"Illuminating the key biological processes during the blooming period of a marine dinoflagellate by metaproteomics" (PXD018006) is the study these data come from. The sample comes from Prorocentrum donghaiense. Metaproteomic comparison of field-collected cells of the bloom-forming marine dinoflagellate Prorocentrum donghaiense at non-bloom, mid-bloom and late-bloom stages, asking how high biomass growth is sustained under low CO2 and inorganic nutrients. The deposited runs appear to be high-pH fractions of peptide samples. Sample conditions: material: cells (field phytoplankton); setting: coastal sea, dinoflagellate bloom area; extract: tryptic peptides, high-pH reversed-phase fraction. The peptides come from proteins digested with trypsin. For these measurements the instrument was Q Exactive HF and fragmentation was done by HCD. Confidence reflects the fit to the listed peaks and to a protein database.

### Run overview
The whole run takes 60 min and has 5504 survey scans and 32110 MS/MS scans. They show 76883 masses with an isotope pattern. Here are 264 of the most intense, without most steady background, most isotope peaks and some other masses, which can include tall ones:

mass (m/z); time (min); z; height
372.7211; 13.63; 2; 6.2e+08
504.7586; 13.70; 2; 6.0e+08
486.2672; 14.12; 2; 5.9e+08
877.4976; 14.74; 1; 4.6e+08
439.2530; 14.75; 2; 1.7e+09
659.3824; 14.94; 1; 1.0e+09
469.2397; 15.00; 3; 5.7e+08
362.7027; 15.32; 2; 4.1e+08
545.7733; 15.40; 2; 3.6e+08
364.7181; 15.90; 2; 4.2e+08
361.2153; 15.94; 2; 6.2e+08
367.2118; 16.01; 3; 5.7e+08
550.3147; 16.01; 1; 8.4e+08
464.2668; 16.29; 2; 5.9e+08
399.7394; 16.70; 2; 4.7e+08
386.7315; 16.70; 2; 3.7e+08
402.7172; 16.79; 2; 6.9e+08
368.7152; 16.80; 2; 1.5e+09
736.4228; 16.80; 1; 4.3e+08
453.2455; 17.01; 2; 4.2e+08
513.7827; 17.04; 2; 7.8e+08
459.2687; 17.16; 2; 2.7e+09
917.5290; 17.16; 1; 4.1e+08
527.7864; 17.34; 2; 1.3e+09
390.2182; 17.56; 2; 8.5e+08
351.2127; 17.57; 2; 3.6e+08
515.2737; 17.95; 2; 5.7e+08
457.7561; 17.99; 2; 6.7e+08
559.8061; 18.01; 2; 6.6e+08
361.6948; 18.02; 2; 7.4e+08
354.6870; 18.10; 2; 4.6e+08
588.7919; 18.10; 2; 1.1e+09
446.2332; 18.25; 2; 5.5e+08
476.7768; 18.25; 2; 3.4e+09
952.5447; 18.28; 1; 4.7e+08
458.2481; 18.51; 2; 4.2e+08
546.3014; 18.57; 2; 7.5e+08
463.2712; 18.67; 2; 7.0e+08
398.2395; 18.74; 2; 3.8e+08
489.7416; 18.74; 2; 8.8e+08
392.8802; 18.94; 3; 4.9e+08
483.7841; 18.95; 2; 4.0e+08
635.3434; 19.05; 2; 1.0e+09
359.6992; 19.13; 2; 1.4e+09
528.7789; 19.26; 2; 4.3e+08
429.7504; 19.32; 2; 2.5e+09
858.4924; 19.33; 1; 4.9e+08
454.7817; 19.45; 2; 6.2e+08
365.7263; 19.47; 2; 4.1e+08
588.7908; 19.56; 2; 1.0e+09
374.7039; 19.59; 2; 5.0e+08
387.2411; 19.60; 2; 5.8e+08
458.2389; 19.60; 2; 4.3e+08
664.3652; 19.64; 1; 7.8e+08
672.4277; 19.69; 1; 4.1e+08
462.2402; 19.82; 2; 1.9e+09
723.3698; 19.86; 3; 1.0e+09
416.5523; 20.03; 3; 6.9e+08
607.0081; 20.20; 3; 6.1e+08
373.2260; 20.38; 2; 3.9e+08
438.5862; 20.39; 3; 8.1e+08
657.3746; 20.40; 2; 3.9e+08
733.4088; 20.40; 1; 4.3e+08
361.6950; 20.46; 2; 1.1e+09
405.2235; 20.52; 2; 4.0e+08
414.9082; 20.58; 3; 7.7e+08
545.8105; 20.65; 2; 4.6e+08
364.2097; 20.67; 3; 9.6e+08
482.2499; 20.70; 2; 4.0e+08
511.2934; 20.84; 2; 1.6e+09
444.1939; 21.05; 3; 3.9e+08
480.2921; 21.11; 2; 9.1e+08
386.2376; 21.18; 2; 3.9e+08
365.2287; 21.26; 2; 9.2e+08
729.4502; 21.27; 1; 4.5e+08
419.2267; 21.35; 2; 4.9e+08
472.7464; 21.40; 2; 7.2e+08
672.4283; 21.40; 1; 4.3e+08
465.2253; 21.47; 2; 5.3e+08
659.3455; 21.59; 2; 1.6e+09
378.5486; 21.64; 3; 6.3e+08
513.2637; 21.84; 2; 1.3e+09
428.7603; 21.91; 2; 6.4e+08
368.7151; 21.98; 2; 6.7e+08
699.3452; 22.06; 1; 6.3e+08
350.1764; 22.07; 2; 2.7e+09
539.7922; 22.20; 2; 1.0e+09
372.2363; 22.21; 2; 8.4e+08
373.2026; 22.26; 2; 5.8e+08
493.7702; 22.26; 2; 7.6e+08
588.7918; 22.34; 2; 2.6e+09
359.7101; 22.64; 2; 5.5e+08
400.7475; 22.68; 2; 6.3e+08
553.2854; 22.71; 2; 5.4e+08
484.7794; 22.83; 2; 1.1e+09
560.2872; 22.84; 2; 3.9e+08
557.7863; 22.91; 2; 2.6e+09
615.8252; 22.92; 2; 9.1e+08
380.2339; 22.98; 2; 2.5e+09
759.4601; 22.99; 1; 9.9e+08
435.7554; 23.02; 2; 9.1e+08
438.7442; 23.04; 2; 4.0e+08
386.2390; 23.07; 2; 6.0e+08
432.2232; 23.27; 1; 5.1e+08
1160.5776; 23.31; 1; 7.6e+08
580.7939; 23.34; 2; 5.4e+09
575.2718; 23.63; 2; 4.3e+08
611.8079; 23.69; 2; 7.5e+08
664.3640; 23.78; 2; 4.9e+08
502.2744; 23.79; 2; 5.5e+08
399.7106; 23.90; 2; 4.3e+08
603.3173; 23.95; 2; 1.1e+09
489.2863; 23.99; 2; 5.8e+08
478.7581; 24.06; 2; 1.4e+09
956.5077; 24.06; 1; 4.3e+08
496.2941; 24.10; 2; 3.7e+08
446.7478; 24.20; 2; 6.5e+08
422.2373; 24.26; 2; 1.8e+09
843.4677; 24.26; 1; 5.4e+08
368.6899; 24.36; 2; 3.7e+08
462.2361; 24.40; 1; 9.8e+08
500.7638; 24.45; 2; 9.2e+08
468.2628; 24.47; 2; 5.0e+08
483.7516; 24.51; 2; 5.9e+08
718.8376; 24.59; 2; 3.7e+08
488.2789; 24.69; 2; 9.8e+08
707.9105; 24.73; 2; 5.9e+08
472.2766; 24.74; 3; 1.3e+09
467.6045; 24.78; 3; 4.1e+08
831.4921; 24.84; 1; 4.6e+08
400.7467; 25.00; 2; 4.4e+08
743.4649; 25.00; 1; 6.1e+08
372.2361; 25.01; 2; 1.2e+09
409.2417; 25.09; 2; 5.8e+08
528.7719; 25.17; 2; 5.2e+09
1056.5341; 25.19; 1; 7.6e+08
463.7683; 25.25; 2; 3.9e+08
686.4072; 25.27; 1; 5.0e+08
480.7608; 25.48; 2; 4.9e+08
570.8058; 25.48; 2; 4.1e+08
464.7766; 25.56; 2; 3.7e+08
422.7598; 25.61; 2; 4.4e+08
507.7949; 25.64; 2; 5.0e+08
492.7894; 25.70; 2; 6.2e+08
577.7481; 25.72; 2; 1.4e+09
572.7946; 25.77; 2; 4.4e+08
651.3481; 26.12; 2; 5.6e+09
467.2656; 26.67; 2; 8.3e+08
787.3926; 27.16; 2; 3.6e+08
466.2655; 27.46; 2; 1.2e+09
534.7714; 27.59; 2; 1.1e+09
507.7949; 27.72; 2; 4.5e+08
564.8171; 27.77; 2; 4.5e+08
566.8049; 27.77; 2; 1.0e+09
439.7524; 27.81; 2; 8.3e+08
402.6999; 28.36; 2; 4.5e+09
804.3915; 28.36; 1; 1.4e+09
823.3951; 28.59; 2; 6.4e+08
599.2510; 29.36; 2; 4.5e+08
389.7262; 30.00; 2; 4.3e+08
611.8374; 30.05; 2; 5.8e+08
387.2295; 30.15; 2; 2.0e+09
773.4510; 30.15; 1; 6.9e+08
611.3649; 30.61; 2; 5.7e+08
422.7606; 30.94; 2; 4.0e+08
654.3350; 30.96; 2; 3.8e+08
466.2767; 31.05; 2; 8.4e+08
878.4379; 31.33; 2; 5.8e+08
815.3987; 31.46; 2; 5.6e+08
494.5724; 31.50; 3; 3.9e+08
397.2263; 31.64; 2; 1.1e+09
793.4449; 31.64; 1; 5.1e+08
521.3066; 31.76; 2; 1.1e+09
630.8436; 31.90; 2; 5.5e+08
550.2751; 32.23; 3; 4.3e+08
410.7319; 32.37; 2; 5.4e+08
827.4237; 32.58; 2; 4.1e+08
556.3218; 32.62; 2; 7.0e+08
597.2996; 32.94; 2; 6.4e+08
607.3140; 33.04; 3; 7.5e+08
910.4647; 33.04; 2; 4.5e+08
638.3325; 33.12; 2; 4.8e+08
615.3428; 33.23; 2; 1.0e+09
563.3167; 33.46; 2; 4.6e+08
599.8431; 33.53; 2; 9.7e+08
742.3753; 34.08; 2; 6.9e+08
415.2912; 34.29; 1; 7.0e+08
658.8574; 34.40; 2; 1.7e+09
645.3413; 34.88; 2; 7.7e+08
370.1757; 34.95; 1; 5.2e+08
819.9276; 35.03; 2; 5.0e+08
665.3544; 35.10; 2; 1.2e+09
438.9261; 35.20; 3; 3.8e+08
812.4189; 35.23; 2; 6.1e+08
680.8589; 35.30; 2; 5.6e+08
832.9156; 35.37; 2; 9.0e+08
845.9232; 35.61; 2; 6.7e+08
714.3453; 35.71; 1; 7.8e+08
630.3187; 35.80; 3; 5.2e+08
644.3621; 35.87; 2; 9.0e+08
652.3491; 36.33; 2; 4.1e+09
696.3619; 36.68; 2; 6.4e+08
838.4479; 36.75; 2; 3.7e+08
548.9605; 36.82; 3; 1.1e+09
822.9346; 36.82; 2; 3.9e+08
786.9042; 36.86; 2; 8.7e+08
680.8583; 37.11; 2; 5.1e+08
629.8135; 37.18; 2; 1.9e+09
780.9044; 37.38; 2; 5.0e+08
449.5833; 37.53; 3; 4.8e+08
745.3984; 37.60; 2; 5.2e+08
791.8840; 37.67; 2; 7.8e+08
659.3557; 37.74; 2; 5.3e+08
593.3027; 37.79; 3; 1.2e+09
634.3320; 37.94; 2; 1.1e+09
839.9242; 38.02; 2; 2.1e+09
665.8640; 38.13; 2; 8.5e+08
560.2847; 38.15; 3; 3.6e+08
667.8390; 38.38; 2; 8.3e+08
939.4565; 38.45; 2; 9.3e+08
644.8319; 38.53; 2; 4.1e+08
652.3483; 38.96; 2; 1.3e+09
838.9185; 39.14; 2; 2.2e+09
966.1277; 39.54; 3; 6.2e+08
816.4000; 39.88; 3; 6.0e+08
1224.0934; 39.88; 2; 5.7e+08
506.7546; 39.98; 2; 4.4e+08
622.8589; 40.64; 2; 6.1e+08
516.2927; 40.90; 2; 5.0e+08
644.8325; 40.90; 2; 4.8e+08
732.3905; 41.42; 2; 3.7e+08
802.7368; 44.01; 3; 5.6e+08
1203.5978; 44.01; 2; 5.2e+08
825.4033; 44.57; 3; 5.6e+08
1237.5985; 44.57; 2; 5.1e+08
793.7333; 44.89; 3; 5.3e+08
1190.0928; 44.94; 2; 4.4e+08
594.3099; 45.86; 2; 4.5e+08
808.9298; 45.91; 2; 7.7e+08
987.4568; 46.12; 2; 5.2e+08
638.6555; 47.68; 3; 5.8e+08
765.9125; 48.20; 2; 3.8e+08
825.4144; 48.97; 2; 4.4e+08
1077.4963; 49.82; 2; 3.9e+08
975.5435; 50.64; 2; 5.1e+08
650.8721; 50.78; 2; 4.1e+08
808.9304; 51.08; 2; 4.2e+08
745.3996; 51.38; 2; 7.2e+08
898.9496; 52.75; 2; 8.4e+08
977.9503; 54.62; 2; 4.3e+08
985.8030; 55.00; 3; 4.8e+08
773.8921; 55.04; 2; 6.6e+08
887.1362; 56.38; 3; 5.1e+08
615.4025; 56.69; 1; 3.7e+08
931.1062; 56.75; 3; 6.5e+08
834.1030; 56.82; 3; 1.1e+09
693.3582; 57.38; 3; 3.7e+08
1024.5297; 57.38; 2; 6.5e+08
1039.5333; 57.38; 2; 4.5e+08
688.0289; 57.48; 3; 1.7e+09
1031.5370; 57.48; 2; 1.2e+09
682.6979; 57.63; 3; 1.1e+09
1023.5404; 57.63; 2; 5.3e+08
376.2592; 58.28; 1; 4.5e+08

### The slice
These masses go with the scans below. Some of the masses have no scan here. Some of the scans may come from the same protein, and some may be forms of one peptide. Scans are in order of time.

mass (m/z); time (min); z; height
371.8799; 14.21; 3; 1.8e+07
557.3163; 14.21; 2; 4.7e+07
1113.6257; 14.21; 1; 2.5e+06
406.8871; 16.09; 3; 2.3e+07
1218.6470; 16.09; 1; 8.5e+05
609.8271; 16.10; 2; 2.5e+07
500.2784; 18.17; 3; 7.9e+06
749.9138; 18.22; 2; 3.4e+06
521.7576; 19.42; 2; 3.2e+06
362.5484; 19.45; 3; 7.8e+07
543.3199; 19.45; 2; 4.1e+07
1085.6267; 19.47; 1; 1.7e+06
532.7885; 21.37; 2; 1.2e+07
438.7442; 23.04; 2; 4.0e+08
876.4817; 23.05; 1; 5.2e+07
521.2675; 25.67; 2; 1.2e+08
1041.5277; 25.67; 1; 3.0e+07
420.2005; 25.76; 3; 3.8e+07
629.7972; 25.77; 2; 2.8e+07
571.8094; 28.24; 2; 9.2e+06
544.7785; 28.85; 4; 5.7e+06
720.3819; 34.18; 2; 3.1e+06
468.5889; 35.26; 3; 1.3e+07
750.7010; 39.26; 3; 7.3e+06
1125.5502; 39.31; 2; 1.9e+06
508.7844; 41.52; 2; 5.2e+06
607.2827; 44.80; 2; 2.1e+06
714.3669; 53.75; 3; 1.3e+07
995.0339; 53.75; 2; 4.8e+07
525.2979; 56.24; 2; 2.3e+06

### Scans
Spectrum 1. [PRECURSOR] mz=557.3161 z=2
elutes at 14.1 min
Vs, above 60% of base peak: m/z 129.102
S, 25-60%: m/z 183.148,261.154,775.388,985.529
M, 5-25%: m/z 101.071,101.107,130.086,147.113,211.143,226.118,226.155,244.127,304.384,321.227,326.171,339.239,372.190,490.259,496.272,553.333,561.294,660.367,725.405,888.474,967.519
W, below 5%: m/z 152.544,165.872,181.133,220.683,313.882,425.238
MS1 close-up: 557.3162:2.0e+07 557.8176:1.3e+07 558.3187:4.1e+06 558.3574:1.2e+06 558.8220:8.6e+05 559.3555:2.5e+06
Candidates, best first:
- KPLDVATQNK, 99%
Source protein: Ankyrin repeat domain-containing protein (PCOR1329_LOCUS79571, A0ABN9XTP6, Prorocentrum cordatum)
Labelled peaks:
mz,ion
147.113,y1
261.154,y2
490.259,y4
561.294,y5
660.367,y6
775.388,y7
888.474,y8
985.529,y9
226.155,b2
339.239,b3
553.333,b5
967.519,b9
129.102,y1-18
130.086,y1-17
244.127,y2-17
372.190,y3-17
321.227,b3-18
101.107,a1
183.148,internal PL-28
211.143,internal PL
326.171,internal PLD
425.238,internal PLDV
496.272,internal PLDVA
101.071,imm. Q

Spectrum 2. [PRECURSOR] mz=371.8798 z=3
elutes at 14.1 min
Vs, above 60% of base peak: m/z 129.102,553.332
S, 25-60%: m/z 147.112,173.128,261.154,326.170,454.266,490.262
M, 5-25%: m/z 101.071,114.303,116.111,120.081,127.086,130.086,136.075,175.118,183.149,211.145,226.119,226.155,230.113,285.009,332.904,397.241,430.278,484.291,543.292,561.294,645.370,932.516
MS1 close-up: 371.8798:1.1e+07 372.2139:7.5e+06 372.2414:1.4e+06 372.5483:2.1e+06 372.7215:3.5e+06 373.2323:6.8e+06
Same neutral mass as scan 1, at another charge and at about the same time. The peaks in common include that scan's b2, b5, y1, y2, y4 and y5.
Candidates, best first:
- KPLDVATQNK, 99%
Source protein: Ankyrin repeat domain-containing protein (PCOR1329_LOCUS79571, A0ABN9XTP6, Prorocentrum cordatum)
Labelled peaks:
mz,ion
147.112,y1
261.154,y2
490.262,y4
561.294,y5
226.155,b2
454.266,b4
553.332,b5
129.102,y1-18
130.086,y1-17
543.292,y5-18
183.149,internal PL-28
211.145,internal PL
230.113,internal TQ
326.170,internal PLD
101.071,imm. Q

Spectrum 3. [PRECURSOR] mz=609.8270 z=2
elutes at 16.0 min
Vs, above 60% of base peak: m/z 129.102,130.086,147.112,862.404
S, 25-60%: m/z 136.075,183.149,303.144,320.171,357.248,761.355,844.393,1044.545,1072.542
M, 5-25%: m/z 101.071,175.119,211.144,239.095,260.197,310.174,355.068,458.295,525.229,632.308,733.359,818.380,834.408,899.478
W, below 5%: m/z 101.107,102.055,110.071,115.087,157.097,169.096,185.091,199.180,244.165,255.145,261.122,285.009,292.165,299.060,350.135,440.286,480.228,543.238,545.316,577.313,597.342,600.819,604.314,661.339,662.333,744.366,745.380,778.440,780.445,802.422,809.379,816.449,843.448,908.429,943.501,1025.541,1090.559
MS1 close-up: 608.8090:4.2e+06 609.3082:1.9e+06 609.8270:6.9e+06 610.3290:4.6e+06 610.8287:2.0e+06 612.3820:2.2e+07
Candidates, best first:
- YRPSQETPIK, 99%
Source protein: Amine oxidase (PCOR1329_LOCUS6237, A0ABN9PY27, Prorocentrum cordatum)
Labelled peaks:
mz,ion
147.112,y1
260.197,y2
357.248,y3
458.295,y4
802.422,y7
899.478,y8
320.171,b2
632.308,b5
761.355,b6
862.404,b7
480.228,b8^2
1072.542,b9
129.102,y1-18
130.086,y1-17
440.286,y4-18
303.144,b2-17
844.393,b7-18
604.314,a5
733.359,a6
834.408,a7
1044.545,a9
600.819,precursor-18^2
157.097,internal PS-28
183.149,internal PI-28
185.091,internal PS
211.144,internal PI
543.238,internal PSQET
101.071,imm. Q
101.107,imm. K
102.055,imm. E
136.075,imm. Y

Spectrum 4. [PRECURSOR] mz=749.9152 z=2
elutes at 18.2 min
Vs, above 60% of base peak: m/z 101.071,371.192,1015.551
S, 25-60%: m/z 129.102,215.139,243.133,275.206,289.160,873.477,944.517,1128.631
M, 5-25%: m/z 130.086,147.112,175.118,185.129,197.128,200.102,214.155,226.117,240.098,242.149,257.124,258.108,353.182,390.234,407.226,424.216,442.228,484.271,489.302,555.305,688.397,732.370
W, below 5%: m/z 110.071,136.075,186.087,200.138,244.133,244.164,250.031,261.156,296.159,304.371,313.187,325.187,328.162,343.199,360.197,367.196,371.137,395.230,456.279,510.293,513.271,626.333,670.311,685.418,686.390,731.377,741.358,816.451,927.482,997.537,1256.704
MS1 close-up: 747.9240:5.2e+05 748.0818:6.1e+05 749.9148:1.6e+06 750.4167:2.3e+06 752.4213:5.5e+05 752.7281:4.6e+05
Candidates, best first:
- LEQIAAGQAQVDKK, 99%
Source protein: Uncharacterized protein (PCOR1329_LOCUS51777, A0ABN9UUY1, Prorocentrum cordatum)
Labelled peaks:
mz,ion
147.112,y1
275.206,y2
390.234,y3
489.302,y4
688.397,y6
816.451,y7
873.477,y8
944.517,y9
1015.551,y10
1128.631,y11
1256.704,y12
243.133,b2
371.192,b3
484.271,b4
129.102,y1-18
130.086,y1-17
927.482,y9-17
997.537,y10-18
353.182,b3-18
215.139,a2
343.199,a3
456.279,a4
185.129,internal IA
186.087,internal GQ
200.102,internal QA
214.155,internal QI-28
240.098,internal EQ-18
242.149,internal QI
257.124,internal AGQ
258.108,internal EQ
313.187,internal QIA
328.162,internal QAQ
442.228,internal EQIA
101.071,imm. Q

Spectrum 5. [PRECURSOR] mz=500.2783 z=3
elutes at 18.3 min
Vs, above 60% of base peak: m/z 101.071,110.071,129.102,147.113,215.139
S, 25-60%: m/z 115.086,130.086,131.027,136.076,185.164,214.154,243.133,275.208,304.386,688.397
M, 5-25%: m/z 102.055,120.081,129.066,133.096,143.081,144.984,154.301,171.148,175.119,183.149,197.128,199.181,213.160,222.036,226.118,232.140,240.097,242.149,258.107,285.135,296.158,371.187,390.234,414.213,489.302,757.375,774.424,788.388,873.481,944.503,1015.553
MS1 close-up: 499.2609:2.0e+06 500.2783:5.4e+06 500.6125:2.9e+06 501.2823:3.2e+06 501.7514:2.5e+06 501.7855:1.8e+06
The same neutral mass as scan 4, in a different charge state and at about the same time. Shared peaks include that scan's b3, y1, y2, y3, y4, y6, y8 and y10.
Candidates, best first:
- LEQIAAGQAQVDKK, 99%
Source protein: Uncharacterized protein (PCOR1329_LOCUS51777, A0ABN9UUY1, Prorocentrum cordatum)
Labelled peaks:
mz,ion
147.113,y1
275.208,y2
390.234,y3
489.302,y4
688.397,y6
873.481,y8
1015.553,y10
243.133,b2
371.187,b3
129.102,y1-18
130.086,y1-17
215.139,a2
101.071,imm. Q
102.055,imm. E

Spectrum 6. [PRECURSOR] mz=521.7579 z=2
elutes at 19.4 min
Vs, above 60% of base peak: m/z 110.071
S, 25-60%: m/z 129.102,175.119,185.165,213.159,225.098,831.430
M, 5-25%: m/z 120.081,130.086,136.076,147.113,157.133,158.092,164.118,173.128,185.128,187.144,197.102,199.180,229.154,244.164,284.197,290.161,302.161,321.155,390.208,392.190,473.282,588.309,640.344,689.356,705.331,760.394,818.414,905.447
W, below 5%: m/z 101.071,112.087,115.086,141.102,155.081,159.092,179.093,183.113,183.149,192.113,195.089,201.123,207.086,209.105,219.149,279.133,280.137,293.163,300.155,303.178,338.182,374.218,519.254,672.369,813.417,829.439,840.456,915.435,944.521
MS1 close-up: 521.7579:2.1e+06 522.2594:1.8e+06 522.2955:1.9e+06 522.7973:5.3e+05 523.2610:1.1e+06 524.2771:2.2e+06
Candidates, best first:
- HSIWEGGTR, 95%
Source protein: Sulfatase N-terminal domain-containing protein (PCOR1329_LOCUS35515, A0ABN9T4M1, Prorocentrum cordatum)
Labelled peaks:
mz,ion
175.119,y1
390.208,y4
519.254,y5
705.331,y6
818.414,y7
905.447,y8
225.098,b2
338.182,b3
158.092,y1-17
207.086,b2-18
197.102,a2
110.071,imm. H
112.087,imm. R-17
159.092,imm. W

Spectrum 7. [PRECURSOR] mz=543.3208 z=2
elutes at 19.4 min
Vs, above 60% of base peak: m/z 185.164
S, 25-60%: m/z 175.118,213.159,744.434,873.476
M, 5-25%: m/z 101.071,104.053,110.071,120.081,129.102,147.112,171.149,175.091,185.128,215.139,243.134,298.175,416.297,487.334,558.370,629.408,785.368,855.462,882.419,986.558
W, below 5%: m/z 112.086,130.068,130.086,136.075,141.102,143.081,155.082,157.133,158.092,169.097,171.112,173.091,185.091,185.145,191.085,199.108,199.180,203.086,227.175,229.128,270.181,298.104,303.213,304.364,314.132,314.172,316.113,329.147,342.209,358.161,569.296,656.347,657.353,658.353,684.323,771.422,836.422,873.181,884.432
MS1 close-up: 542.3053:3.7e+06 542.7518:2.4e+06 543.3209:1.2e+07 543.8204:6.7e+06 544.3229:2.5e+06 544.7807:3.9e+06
Candidates, best first:
- VLEDAAALKR, 99%
Source protein: Uncharacterized protein (PCOR1329_LOCUS72777, A0ABN9X6K0, Prorocentrum cordatum)
Labelled peaks:
mz,ion
175.118,y1
303.213,y2
416.297,y3
487.334,y4
558.370,y5
629.408,y6
744.434,y7
873.476,y8
986.558,y9
213.159,b2
158.092,y1-17
855.462,y8-18
185.164,a2
143.081,internal AA
157.133,internal AL-28
185.128,internal AL
215.139,internal LE-28
243.134,internal LE
298.104,internal EDA-18
316.113,internal EDA
329.147,internal DAAA
358.161,internal LED
112.086,imm. R-17

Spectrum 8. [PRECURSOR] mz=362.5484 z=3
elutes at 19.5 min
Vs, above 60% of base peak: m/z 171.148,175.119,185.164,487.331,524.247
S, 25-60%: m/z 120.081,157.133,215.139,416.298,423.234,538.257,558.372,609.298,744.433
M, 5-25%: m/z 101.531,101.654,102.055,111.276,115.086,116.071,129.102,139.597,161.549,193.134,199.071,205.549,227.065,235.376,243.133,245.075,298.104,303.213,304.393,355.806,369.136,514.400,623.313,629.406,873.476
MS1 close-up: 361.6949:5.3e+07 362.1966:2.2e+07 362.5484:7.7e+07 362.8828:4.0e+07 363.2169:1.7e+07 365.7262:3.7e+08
Same neutral mass as scan 7, at another charge and at about the same time. Shared peaks include that scan's y1, y2, y3, y4, y5, y6, y7 and y8.
Candidates, best first:
- VLEDAAALKR, 99%
Source protein: Uncharacterized protein (PCOR1329_LOCUS72777, A0ABN9X6K0, Prorocentrum cordatum)
Labelled peaks:
mz,ion
175.119,y1
303.213,y2
416.298,y3
487.331,y4
558.372,y5
629.406,y6
744.433,y7
873.476,y8
185.164,a2
215.139,internal LE-28
227.065,internal ED-18
243.133,internal LE
245.075,internal ED
102.055,imm. E

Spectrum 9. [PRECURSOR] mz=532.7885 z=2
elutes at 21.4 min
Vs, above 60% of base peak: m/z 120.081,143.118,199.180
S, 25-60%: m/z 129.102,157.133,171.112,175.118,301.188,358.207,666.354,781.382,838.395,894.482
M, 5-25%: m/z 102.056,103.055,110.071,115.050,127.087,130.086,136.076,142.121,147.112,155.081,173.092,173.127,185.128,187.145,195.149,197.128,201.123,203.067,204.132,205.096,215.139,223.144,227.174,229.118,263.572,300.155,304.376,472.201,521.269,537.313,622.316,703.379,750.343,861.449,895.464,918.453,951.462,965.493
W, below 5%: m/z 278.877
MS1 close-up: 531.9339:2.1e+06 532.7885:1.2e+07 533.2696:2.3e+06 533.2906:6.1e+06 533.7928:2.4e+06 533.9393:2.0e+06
Candidates, best first:
- LLSETYGPGK, 90%
Source protein: PSI subunit V (PCOR1329_LOCUS4116, A0ABN9PLS6, Prorocentrum cordatum)
Labelled peaks:
mz,ion
147.112,y1
204.132,y2
301.188,y3
358.207,y4
521.269,y5
622.316,y6
838.395,y8
227.174,b2
918.453,b9
129.102,y1-18
130.086,y1-17
199.180,a2
102.056,imm. E
136.076,imm. Y

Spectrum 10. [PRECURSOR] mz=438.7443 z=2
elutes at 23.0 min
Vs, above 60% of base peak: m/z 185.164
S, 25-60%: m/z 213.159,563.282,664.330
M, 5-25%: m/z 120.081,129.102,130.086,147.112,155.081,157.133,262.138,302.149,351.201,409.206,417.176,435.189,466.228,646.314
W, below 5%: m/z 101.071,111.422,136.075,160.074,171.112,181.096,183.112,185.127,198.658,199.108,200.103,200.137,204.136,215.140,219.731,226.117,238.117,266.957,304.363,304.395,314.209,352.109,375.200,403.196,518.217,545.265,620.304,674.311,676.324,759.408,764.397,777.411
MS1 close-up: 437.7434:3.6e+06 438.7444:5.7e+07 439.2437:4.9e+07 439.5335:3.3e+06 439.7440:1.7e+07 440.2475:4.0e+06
Candidates, best first:
- VLTPGFDK, 99%
Source protein: PDZ domain-containing protein (PCOR1329_LOCUS24453, A0ABN9RWZ1, Prorocentrum cordatum)
Labelled peaks:
mz,ion
147.112,y1
262.138,y2
409.206,y3
466.228,y4
563.282,y5
664.330,y6
777.411,y7
213.159,b2
314.209,b3
129.102,y1-18
130.086,y1-17
545.265,y5-18
646.314,y6-18
759.408,y7-18
185.164,a2
155.081,internal PG
171.112,internal TP-28
181.096,internal TP-18
199.108,internal TP
215.140,internal LT
302.149,internal PGF
403.196,internal TPGF
417.176,internal PGFD
120.081,imm. F

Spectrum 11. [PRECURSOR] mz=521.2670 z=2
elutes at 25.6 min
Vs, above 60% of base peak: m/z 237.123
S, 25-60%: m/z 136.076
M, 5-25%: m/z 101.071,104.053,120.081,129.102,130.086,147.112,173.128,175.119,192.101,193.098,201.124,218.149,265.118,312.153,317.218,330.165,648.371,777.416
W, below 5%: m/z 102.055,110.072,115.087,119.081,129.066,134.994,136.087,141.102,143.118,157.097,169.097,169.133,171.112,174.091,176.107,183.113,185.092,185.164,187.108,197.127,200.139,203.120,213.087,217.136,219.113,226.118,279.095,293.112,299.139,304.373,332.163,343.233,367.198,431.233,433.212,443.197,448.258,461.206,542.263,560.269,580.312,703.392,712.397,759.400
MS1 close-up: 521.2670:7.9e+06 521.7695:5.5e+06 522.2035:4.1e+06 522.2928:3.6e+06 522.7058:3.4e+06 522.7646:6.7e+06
Candidates, best first:
- TYESLMVAK, 99%
Source protein: Uncharacterized protein (PCOR1329_LOCUS47026, A0ABN9UD29, Prorocentrum cordatum)
Labelled peaks:
mz,ion
147.112,y1
218.149,y2
317.218,y3
448.258,y4
648.371,y6
777.416,y7
265.118,b2
129.102,y1-18
130.086,y1-17
200.139,y2-18
201.124,y2-17
431.233,y4-17
759.400,y7-18
237.123,a2
143.118,internal VA-28
171.112,internal VA
293.112,internal YE
312.153,internal ESL-18
330.165,internal ESL
332.163,internal SLM
461.206,internal ESLM
102.055,imm. E
104.053,imm. M
136.076,imm. Y

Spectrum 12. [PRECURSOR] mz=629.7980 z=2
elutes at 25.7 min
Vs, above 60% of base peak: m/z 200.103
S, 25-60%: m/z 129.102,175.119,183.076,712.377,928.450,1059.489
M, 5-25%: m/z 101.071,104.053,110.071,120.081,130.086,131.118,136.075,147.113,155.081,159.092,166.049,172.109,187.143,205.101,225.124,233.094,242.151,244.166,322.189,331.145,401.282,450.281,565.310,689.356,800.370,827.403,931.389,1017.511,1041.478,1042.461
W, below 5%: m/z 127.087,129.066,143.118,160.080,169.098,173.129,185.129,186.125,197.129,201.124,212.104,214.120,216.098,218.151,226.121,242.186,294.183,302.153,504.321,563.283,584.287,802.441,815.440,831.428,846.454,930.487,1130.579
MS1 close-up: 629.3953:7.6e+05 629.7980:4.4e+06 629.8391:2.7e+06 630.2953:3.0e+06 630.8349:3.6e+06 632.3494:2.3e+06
Candidates, best first:
- AQMTDFDRFK, 99%
Source protein: Large ribosomal subunit protein eL14 domain-containing protein (PCOR1329_LOCUS30501, A0ABN9SLA8, Prorocentrum cordatum)
Labelled peaks:
mz,ion
147.113,y1
294.183,y2
450.281,y3
565.310,y4
712.377,y5
827.403,y6
928.450,y7
1059.489,y8
200.103,b2
331.145,b3
129.102,y1-18
130.086,y1-17
1041.478,y8-18
1042.461,y8-17
183.076,b2-17
172.109,a2
205.101,internal MT-28
233.094,internal MT
101.071,imm. Q
104.053,imm. M
120.081,imm. F

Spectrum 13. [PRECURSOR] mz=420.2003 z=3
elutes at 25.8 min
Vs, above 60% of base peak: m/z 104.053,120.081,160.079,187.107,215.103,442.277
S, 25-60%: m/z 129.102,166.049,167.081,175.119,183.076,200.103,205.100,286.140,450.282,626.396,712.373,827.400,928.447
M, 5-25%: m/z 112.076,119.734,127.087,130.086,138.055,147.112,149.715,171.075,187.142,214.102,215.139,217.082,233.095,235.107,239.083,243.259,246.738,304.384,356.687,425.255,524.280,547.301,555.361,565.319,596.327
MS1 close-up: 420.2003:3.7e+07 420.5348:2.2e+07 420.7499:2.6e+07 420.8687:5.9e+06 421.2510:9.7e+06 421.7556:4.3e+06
Same neutral mass as scan 12, in a different charge state and at about the same time. Recurring here: scan 12's b2, y1, y3, y5, y6 and y7.
Candidates, best first:
- AQMTDFDRFK, 99%
Source protein: Large ribosomal subunit protein eL14 domain-containing protein (PCOR1329_LOCUS30501, A0ABN9SLA8, Prorocentrum cordatum)
Labelled peaks:
mz,ion
147.112,y1
450.282,y3
712.373,y5
356.687,y5^2
827.400,y6
928.447,y7
200.103,b2
129.102,y1-18
130.086,y1-17
547.301,y4-18
183.076,b2-17
104.053,imm. M
120.081,imm. F

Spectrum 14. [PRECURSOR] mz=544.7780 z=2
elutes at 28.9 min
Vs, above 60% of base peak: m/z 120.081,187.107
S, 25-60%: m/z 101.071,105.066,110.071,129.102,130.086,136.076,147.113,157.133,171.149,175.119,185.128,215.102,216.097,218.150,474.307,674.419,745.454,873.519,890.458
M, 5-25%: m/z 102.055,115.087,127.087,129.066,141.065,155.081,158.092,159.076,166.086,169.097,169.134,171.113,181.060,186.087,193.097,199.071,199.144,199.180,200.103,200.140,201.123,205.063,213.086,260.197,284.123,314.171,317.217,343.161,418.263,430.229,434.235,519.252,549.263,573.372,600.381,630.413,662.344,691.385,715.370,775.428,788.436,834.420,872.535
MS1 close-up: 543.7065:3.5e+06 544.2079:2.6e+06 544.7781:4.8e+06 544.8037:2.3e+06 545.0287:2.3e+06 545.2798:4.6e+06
Candidates, best first: not identified

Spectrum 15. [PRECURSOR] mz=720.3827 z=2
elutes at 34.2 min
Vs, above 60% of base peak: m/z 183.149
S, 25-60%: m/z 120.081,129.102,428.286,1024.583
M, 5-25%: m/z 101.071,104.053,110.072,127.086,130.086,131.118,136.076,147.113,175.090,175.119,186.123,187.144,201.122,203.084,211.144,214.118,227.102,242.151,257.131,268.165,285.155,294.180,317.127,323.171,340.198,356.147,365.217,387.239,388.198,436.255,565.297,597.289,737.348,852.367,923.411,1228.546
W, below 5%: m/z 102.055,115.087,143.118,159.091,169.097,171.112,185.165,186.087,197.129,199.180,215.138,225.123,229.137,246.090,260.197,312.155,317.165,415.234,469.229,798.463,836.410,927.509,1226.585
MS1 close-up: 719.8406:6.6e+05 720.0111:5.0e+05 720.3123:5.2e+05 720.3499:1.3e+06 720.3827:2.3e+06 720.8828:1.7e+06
Candidates, best first:
- AMGGVPEELQPALK, 99%
Source protein: Ankyrin repeat domain-containing protein (PCOR1329_LOCUS79571, A0ABN9XTP6, Prorocentrum cordatum) (or a close relative)
Labelled peaks:
mz,ion
147.113,y1
260.197,y2
428.286,y4
798.463,y7
927.509,y8
203.084,b2
317.127,b4
129.102,y1-18
130.086,y1-17
175.090,a2
101.071,imm. Q
102.055,imm. E
104.053,imm. M

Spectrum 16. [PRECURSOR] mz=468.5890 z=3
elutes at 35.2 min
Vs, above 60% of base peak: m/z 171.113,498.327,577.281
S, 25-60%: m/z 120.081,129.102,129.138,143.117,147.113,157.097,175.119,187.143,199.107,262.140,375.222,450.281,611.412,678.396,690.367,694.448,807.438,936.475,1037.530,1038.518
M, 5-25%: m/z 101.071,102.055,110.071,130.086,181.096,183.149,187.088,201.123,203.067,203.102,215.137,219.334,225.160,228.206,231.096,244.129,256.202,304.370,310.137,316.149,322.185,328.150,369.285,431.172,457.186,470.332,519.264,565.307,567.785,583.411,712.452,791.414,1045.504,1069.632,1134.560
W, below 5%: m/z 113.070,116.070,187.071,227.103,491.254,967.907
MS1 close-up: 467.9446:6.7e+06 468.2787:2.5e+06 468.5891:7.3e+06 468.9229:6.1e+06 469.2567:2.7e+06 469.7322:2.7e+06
Candidates, best first:
- VGLPTEELDKFR, 99%
Source protein: Kinesin-like protein (PCOR1329_LOCUS17850, A0ABN9R5T4, Prorocentrum cordatum)
Labelled peaks:
mz,ion
175.119,y1
322.185,y2
450.281,y3
565.307,y4
678.396,y5
807.438,y6
936.475,y7
1037.530,y8
519.264,y8^2
1134.560,y9
567.785,y9^2
157.097,b2
129.102,a2
310.137,internal PTE-18
328.150,internal PTE
102.055,imm. E
120.081,imm. F

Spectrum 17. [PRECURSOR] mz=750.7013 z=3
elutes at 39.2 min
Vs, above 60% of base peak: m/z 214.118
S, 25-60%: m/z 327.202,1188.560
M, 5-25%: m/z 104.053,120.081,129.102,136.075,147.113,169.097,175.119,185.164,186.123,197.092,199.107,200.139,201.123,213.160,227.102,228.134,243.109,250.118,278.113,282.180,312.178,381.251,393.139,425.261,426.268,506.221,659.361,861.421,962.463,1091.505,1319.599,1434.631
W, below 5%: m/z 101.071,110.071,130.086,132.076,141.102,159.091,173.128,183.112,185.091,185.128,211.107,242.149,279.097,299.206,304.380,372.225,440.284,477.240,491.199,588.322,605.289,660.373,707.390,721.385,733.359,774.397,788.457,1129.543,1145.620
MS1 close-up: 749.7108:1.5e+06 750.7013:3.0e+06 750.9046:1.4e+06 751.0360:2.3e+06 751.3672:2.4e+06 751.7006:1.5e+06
Candidates, best first:
- VNIVINYDMPETSDAYLHR, 99%
Source protein: RNA helicase (PCOR1329_LOCUS35545, A0ABN9T4P3, Prorocentrum cordatum)
Labelled peaks:
mz,ion
175.119,y1
312.178,y2
425.261,y3
588.322,y4
659.361,y5
774.397,y6
861.421,y7
962.463,y8
1091.505,y9
1188.560,y10
1319.599,y11
1434.631,y12
214.118,b2
327.202,b3
426.268,b4
197.092,b2-17
186.123,a2
299.206,a3
185.164,internal IV-28
199.107,internal PE-28
200.139,internal NI-28
213.160,internal IV
227.102,internal PE
228.134,internal NI
250.118,internal NY-28
278.113,internal NY
279.097,internal YD
393.139,internal NYD
440.284,internal NIVI
506.221,internal INYD
104.053,imm. M
110.071,imm. H
136.075,imm. Y

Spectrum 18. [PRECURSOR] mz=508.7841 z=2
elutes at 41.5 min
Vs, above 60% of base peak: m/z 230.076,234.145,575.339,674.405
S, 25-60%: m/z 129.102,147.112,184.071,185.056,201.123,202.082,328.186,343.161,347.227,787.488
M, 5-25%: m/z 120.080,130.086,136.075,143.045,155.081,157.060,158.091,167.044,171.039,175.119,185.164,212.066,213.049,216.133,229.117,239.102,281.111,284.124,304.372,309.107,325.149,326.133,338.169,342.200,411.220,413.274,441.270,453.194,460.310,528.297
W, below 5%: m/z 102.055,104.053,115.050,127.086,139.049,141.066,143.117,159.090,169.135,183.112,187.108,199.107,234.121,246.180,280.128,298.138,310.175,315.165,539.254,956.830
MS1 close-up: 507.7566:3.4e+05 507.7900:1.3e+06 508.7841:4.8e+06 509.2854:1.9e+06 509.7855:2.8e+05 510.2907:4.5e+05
Candidates, best first:
- NDLVDLLSK, 99%
Source protein: Kinesin-like protein (PCOR1329_LOCUS17850, A0ABN9R5T4, Prorocentrum cordatum)
Labelled peaks:
mz,ion
147.112,y1
234.145,y2
347.227,y3
460.310,y4
575.339,y5
674.405,y6
787.488,y7
230.076,b2
343.161,b3
129.102,y1-18
130.086,y1-17
216.133,y2-18
212.066,b2-18
213.049,b2-17
325.149,b3-18
326.133,b3-17
202.082,a2
315.165,a3
183.112,internal LS-18
201.123,internal LS
229.117,internal DL
328.186,internal DLV
342.200,internal DLL
441.270,internal LVDL

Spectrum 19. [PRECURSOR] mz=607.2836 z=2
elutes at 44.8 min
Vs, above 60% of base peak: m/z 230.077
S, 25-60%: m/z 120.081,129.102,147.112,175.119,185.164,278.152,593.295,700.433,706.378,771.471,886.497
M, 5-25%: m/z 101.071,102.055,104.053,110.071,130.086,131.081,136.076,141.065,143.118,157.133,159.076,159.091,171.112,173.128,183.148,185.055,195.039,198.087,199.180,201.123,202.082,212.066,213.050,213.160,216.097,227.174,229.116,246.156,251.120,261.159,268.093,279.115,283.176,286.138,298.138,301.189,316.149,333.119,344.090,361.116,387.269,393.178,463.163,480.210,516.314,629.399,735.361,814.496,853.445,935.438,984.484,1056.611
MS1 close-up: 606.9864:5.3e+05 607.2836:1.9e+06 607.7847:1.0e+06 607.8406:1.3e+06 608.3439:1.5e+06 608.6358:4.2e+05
Candidates, best first:
- DNMFLLSDMK, 99%
Source protein: ABC1 atypical kinase-like domain-containing protein (PCOR1329_LOCUS18391, A0ABN9RAS0, Prorocentrum cordatum)
Labelled peaks:
mz,ion
147.112,y1
278.152,y2
393.178,y3
480.210,y4
593.295,y5
706.378,y6
853.445,y7
984.484,y8
230.077,b2
361.116,b3
129.102,y1-18
130.086,y1-17
212.066,b2-18
213.050,b2-17
344.090,b3-17
202.082,a2
333.119,a3
173.128,internal LS-28
199.180,internal LL-28
201.123,internal LS
227.174,internal LL
251.120,internal MF-28
261.159,internal FL
279.115,internal MF
298.138,internal LSD-18
316.149,internal LSD
104.053,imm. M
120.081,imm. F

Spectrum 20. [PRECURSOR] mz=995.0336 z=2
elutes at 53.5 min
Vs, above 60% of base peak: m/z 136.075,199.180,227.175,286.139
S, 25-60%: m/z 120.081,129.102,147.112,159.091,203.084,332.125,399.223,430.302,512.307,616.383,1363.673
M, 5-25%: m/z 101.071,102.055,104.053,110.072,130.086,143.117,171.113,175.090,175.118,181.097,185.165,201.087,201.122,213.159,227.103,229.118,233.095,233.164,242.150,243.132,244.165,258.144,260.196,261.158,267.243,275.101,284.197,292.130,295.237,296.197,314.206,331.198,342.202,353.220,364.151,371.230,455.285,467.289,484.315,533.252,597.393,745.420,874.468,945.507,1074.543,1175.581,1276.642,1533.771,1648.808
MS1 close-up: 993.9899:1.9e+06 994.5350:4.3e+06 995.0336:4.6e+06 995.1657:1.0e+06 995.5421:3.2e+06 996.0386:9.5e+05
Candidates, best first:
- LLLDGISTTEAEEWGLIK via the M+1 peak, 99%
Source protein: Uncharacterized protein (PCOR1329_LOCUS85618, A0ABN9YIS1, Prorocentrum cordatum)
Labelled peaks:
mz,ion
147.112,y1
260.196,y2
430.302,y4
616.383,y5
745.420,y6
874.468,y7
945.507,y8
1074.543,y9
1175.581,y10
1276.642,y11
1363.673,y12
1533.771,y14
1648.808,y15
227.175,b2
455.285,b4
512.307,b5
129.102,y1-18
130.086,y1-17
199.180,a2
484.315,a5
258.144,internal GIS
284.197,internal GLI
286.139,internal LDG
342.202,internal LLD
399.223,internal LLDG
102.055,imm. E
159.091,imm. W

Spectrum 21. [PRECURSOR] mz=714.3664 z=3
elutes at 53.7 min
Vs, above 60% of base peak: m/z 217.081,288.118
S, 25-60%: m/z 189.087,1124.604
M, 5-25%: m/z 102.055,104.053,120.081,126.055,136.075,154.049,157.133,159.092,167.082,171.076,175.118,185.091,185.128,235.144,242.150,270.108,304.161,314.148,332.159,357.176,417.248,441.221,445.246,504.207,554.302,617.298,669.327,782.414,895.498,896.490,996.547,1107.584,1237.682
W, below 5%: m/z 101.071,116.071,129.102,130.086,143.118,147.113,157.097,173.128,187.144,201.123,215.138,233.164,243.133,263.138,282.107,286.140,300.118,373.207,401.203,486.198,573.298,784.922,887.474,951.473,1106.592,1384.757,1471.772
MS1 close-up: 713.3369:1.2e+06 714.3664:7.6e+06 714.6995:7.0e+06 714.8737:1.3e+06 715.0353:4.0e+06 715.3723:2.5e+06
Candidates, best first:
- SEALGDPSFIQTLLDLHER, 99%
Source protein: Tc1-like transposase DDE domain-containing protein (PCOR1329_LOCUS11609, A0ABN9QG27, Prorocentrum cordatum)
Labelled peaks:
mz,ion
175.118,y1
304.161,y2
441.221,y3
554.302,y4
669.327,y5
782.414,y6
895.498,y7
996.547,y8
1124.604,y9
1237.682,y10
1384.757,y11
784.922,y13^2
217.081,b2
288.118,b3
401.203,b4
1106.592,y9-18
1107.584,y9-17
270.108,b3-18
189.087,a2
373.207,a4
157.097,internal PS-28
157.133,internal AL-28
167.082,internal PS-18
185.091,internal PS
185.128,internal AL
187.144,internal TL-28
215.138,internal TL
242.150,internal IQ
282.107,internal DPS-18
286.140,internal LGD
300.118,internal DPS
314.148,internal PSF-18
332.159,internal PSF
357.176,internal ALGD
445.246,internal PSFI
573.298,internal PSFIQ
101.071,imm. Q
102.055,imm. E
120.081,imm. F

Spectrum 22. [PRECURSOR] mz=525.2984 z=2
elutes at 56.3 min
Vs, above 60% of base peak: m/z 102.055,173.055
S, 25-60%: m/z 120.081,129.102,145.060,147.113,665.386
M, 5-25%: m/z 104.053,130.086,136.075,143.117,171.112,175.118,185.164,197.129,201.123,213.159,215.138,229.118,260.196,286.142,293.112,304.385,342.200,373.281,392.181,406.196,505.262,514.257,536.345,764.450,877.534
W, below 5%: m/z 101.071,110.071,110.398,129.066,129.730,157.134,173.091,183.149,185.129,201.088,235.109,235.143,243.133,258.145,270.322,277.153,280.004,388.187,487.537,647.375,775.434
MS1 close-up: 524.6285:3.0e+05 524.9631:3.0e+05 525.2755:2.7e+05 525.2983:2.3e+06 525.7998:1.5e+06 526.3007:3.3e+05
Candidates, best first:
- [+43.0058]-ELVEYLLK, 90%
Source protein: Ankyrin repeat domain-containing protein (PCOR1329_LOCUS79571, A0ABN9XTP6, Prorocentrum cordatum)
Labelled peaks:
mz,ion
147.113,y1
260.196,y2
373.281,y3
536.345,y4
665.386,y5
764.450,y6
877.534,y7
173.055,b1
286.142,b2
514.257,b4
129.102,y1-18
130.086,y1-17
647.375,y5-18
145.060,a1
258.145,a2
185.164,internal LV-28
201.123,internal VE-28
213.159,internal LV
229.118,internal VE
277.153,internal YL
293.112,internal EY
342.200,internal LVE
388.187,internal EYL-18
392.181,internal VEY
406.196,internal EYL
505.262,internal LVEY
102.055,imm. E
136.075,imm. Y

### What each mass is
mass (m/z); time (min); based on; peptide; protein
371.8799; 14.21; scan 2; KPLDVATQNK; Ankyrin repeat domain-containing protein (A0ABN9XTP6)
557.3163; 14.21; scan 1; KPLDVATQNK; Ankyrin repeat domain-containing protein (A0ABN9XTP6)
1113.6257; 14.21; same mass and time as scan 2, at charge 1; KPLDVATQNK; Ankyrin repeat domain-containing protein (A0ABN9XTP6)
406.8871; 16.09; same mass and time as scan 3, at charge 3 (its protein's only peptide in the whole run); YRPSQETPIK; Amine oxidase (A0ABN9PY27) (rests on one peptide)
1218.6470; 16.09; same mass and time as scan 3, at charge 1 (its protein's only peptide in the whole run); YRPSQETPIK; Amine oxidase (A0ABN9PY27) (rests on one peptide)
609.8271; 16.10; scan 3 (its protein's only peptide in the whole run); YRPSQETPIK; Amine oxidase (A0ABN9PY27) (rests on one peptide)
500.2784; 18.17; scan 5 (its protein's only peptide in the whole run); LEQIAAGQAQVDKK; Uncharacterized protein (A0ABN9UUY1) (rests on one peptide)
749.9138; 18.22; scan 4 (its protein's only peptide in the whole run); LEQIAAGQAQVDKK; Uncharacterized protein (A0ABN9UUY1) (rests on one peptide)
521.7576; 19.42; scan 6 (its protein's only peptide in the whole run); HSIWEGGTR; Sulfatase N-terminal domain-containing protein (A0ABN9T4M1) (rests on one peptide)
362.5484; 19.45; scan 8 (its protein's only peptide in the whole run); VLEDAAALKR; Uncharacterized protein (A0ABN9X6K0) (rests on one peptide)
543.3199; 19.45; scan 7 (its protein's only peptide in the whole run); VLEDAAALKR; Uncharacterized protein (A0ABN9X6K0) (rests on one peptide)
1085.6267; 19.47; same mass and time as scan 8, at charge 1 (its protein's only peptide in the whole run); VLEDAAALKR; Uncharacterized protein (A0ABN9X6K0) (rests on one peptide)
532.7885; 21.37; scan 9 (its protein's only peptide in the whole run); LLSETYGPGK; PSI subunit V (A0ABN9PLS6) (rests on one peptide)
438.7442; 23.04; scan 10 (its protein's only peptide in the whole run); VLTPGFDK; PDZ domain-containing protein (A0ABN9RWZ1) (rests on one peptide)
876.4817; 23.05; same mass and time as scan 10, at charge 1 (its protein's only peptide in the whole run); VLTPGFDK; PDZ domain-containing protein (A0ABN9RWZ1) (rests on one peptide)
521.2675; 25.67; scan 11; TYESLMVAK; Uncharacterized protein (A0ABN9UD29)
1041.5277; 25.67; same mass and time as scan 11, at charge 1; TYESLMVAK; Uncharacterized protein (A0ABN9UD29)
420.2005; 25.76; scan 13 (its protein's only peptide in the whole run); AQMTDFDRFK; Large ribosomal subunit protein eL14 domain-containing protein (A0ABN9SLA8) (rests on one peptide)
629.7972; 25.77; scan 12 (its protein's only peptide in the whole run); AQMTDFDRFK; Large ribosomal subunit protein eL14 domain-containing protein (A0ABN9SLA8) (rests on one peptide)
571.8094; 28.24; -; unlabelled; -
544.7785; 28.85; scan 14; unlabelled; -
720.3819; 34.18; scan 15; AMGGVPEELQPALK; Ankyrin repeat domain-containing protein (A0ABN9XTP6) (or a close relative)
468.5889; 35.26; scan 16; VGLPTEELDKFR; Kinesin-like protein (A0ABN9R5T4)
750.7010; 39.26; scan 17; VNIVINYDMPETSDAYLHR; RNA helicase (A0ABN9T4P3)
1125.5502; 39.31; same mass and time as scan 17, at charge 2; VNIVINYDMPETSDAYLHR; RNA helicase (A0ABN9T4P3)
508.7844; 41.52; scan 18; NDLVDLLSK; Kinesin-like protein (A0ABN9R5T4)
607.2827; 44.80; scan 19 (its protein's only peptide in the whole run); DNMFLLSDMK; ABC1 atypical kinase-like domain-containing protein (A0ABN9RAS0) (rests on one peptide)
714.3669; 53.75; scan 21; SEALGDPSFIQTLLDLHER; Tc1-like transposase DDE domain-containing protein (A0ABN9QG27)
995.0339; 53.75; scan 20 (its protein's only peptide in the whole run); LLLDGISTTEAEEWGLIK via the M+1 peak; Uncharacterized protein (A0ABN9YIS1) (rests on one peptide)
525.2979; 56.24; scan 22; [+43.0058]-ELVEYLLK; Ankyrin repeat domain-containing protein (A0ABN9XTP6)

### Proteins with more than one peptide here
- Scans 1, 2, 15 and 22: 3 peptides of Ankyrin repeat domain-containing protein (PCOR1329_LOCUS79571, A0ABN9XTP6, Prorocentrum cordatum). These scans cover residues 127-140, 225-232 and 246-255 of its 366 residues. 1 of the peptides could also come from a close relative.
- Scans 16 and 18: 2 peptides of Kinesin-like protein (PCOR1329_LOCUS17850, A0ABN9R5T4, Prorocentrum cordatum). These scans cover residues 459-470 and 778-786 of its 992 residues.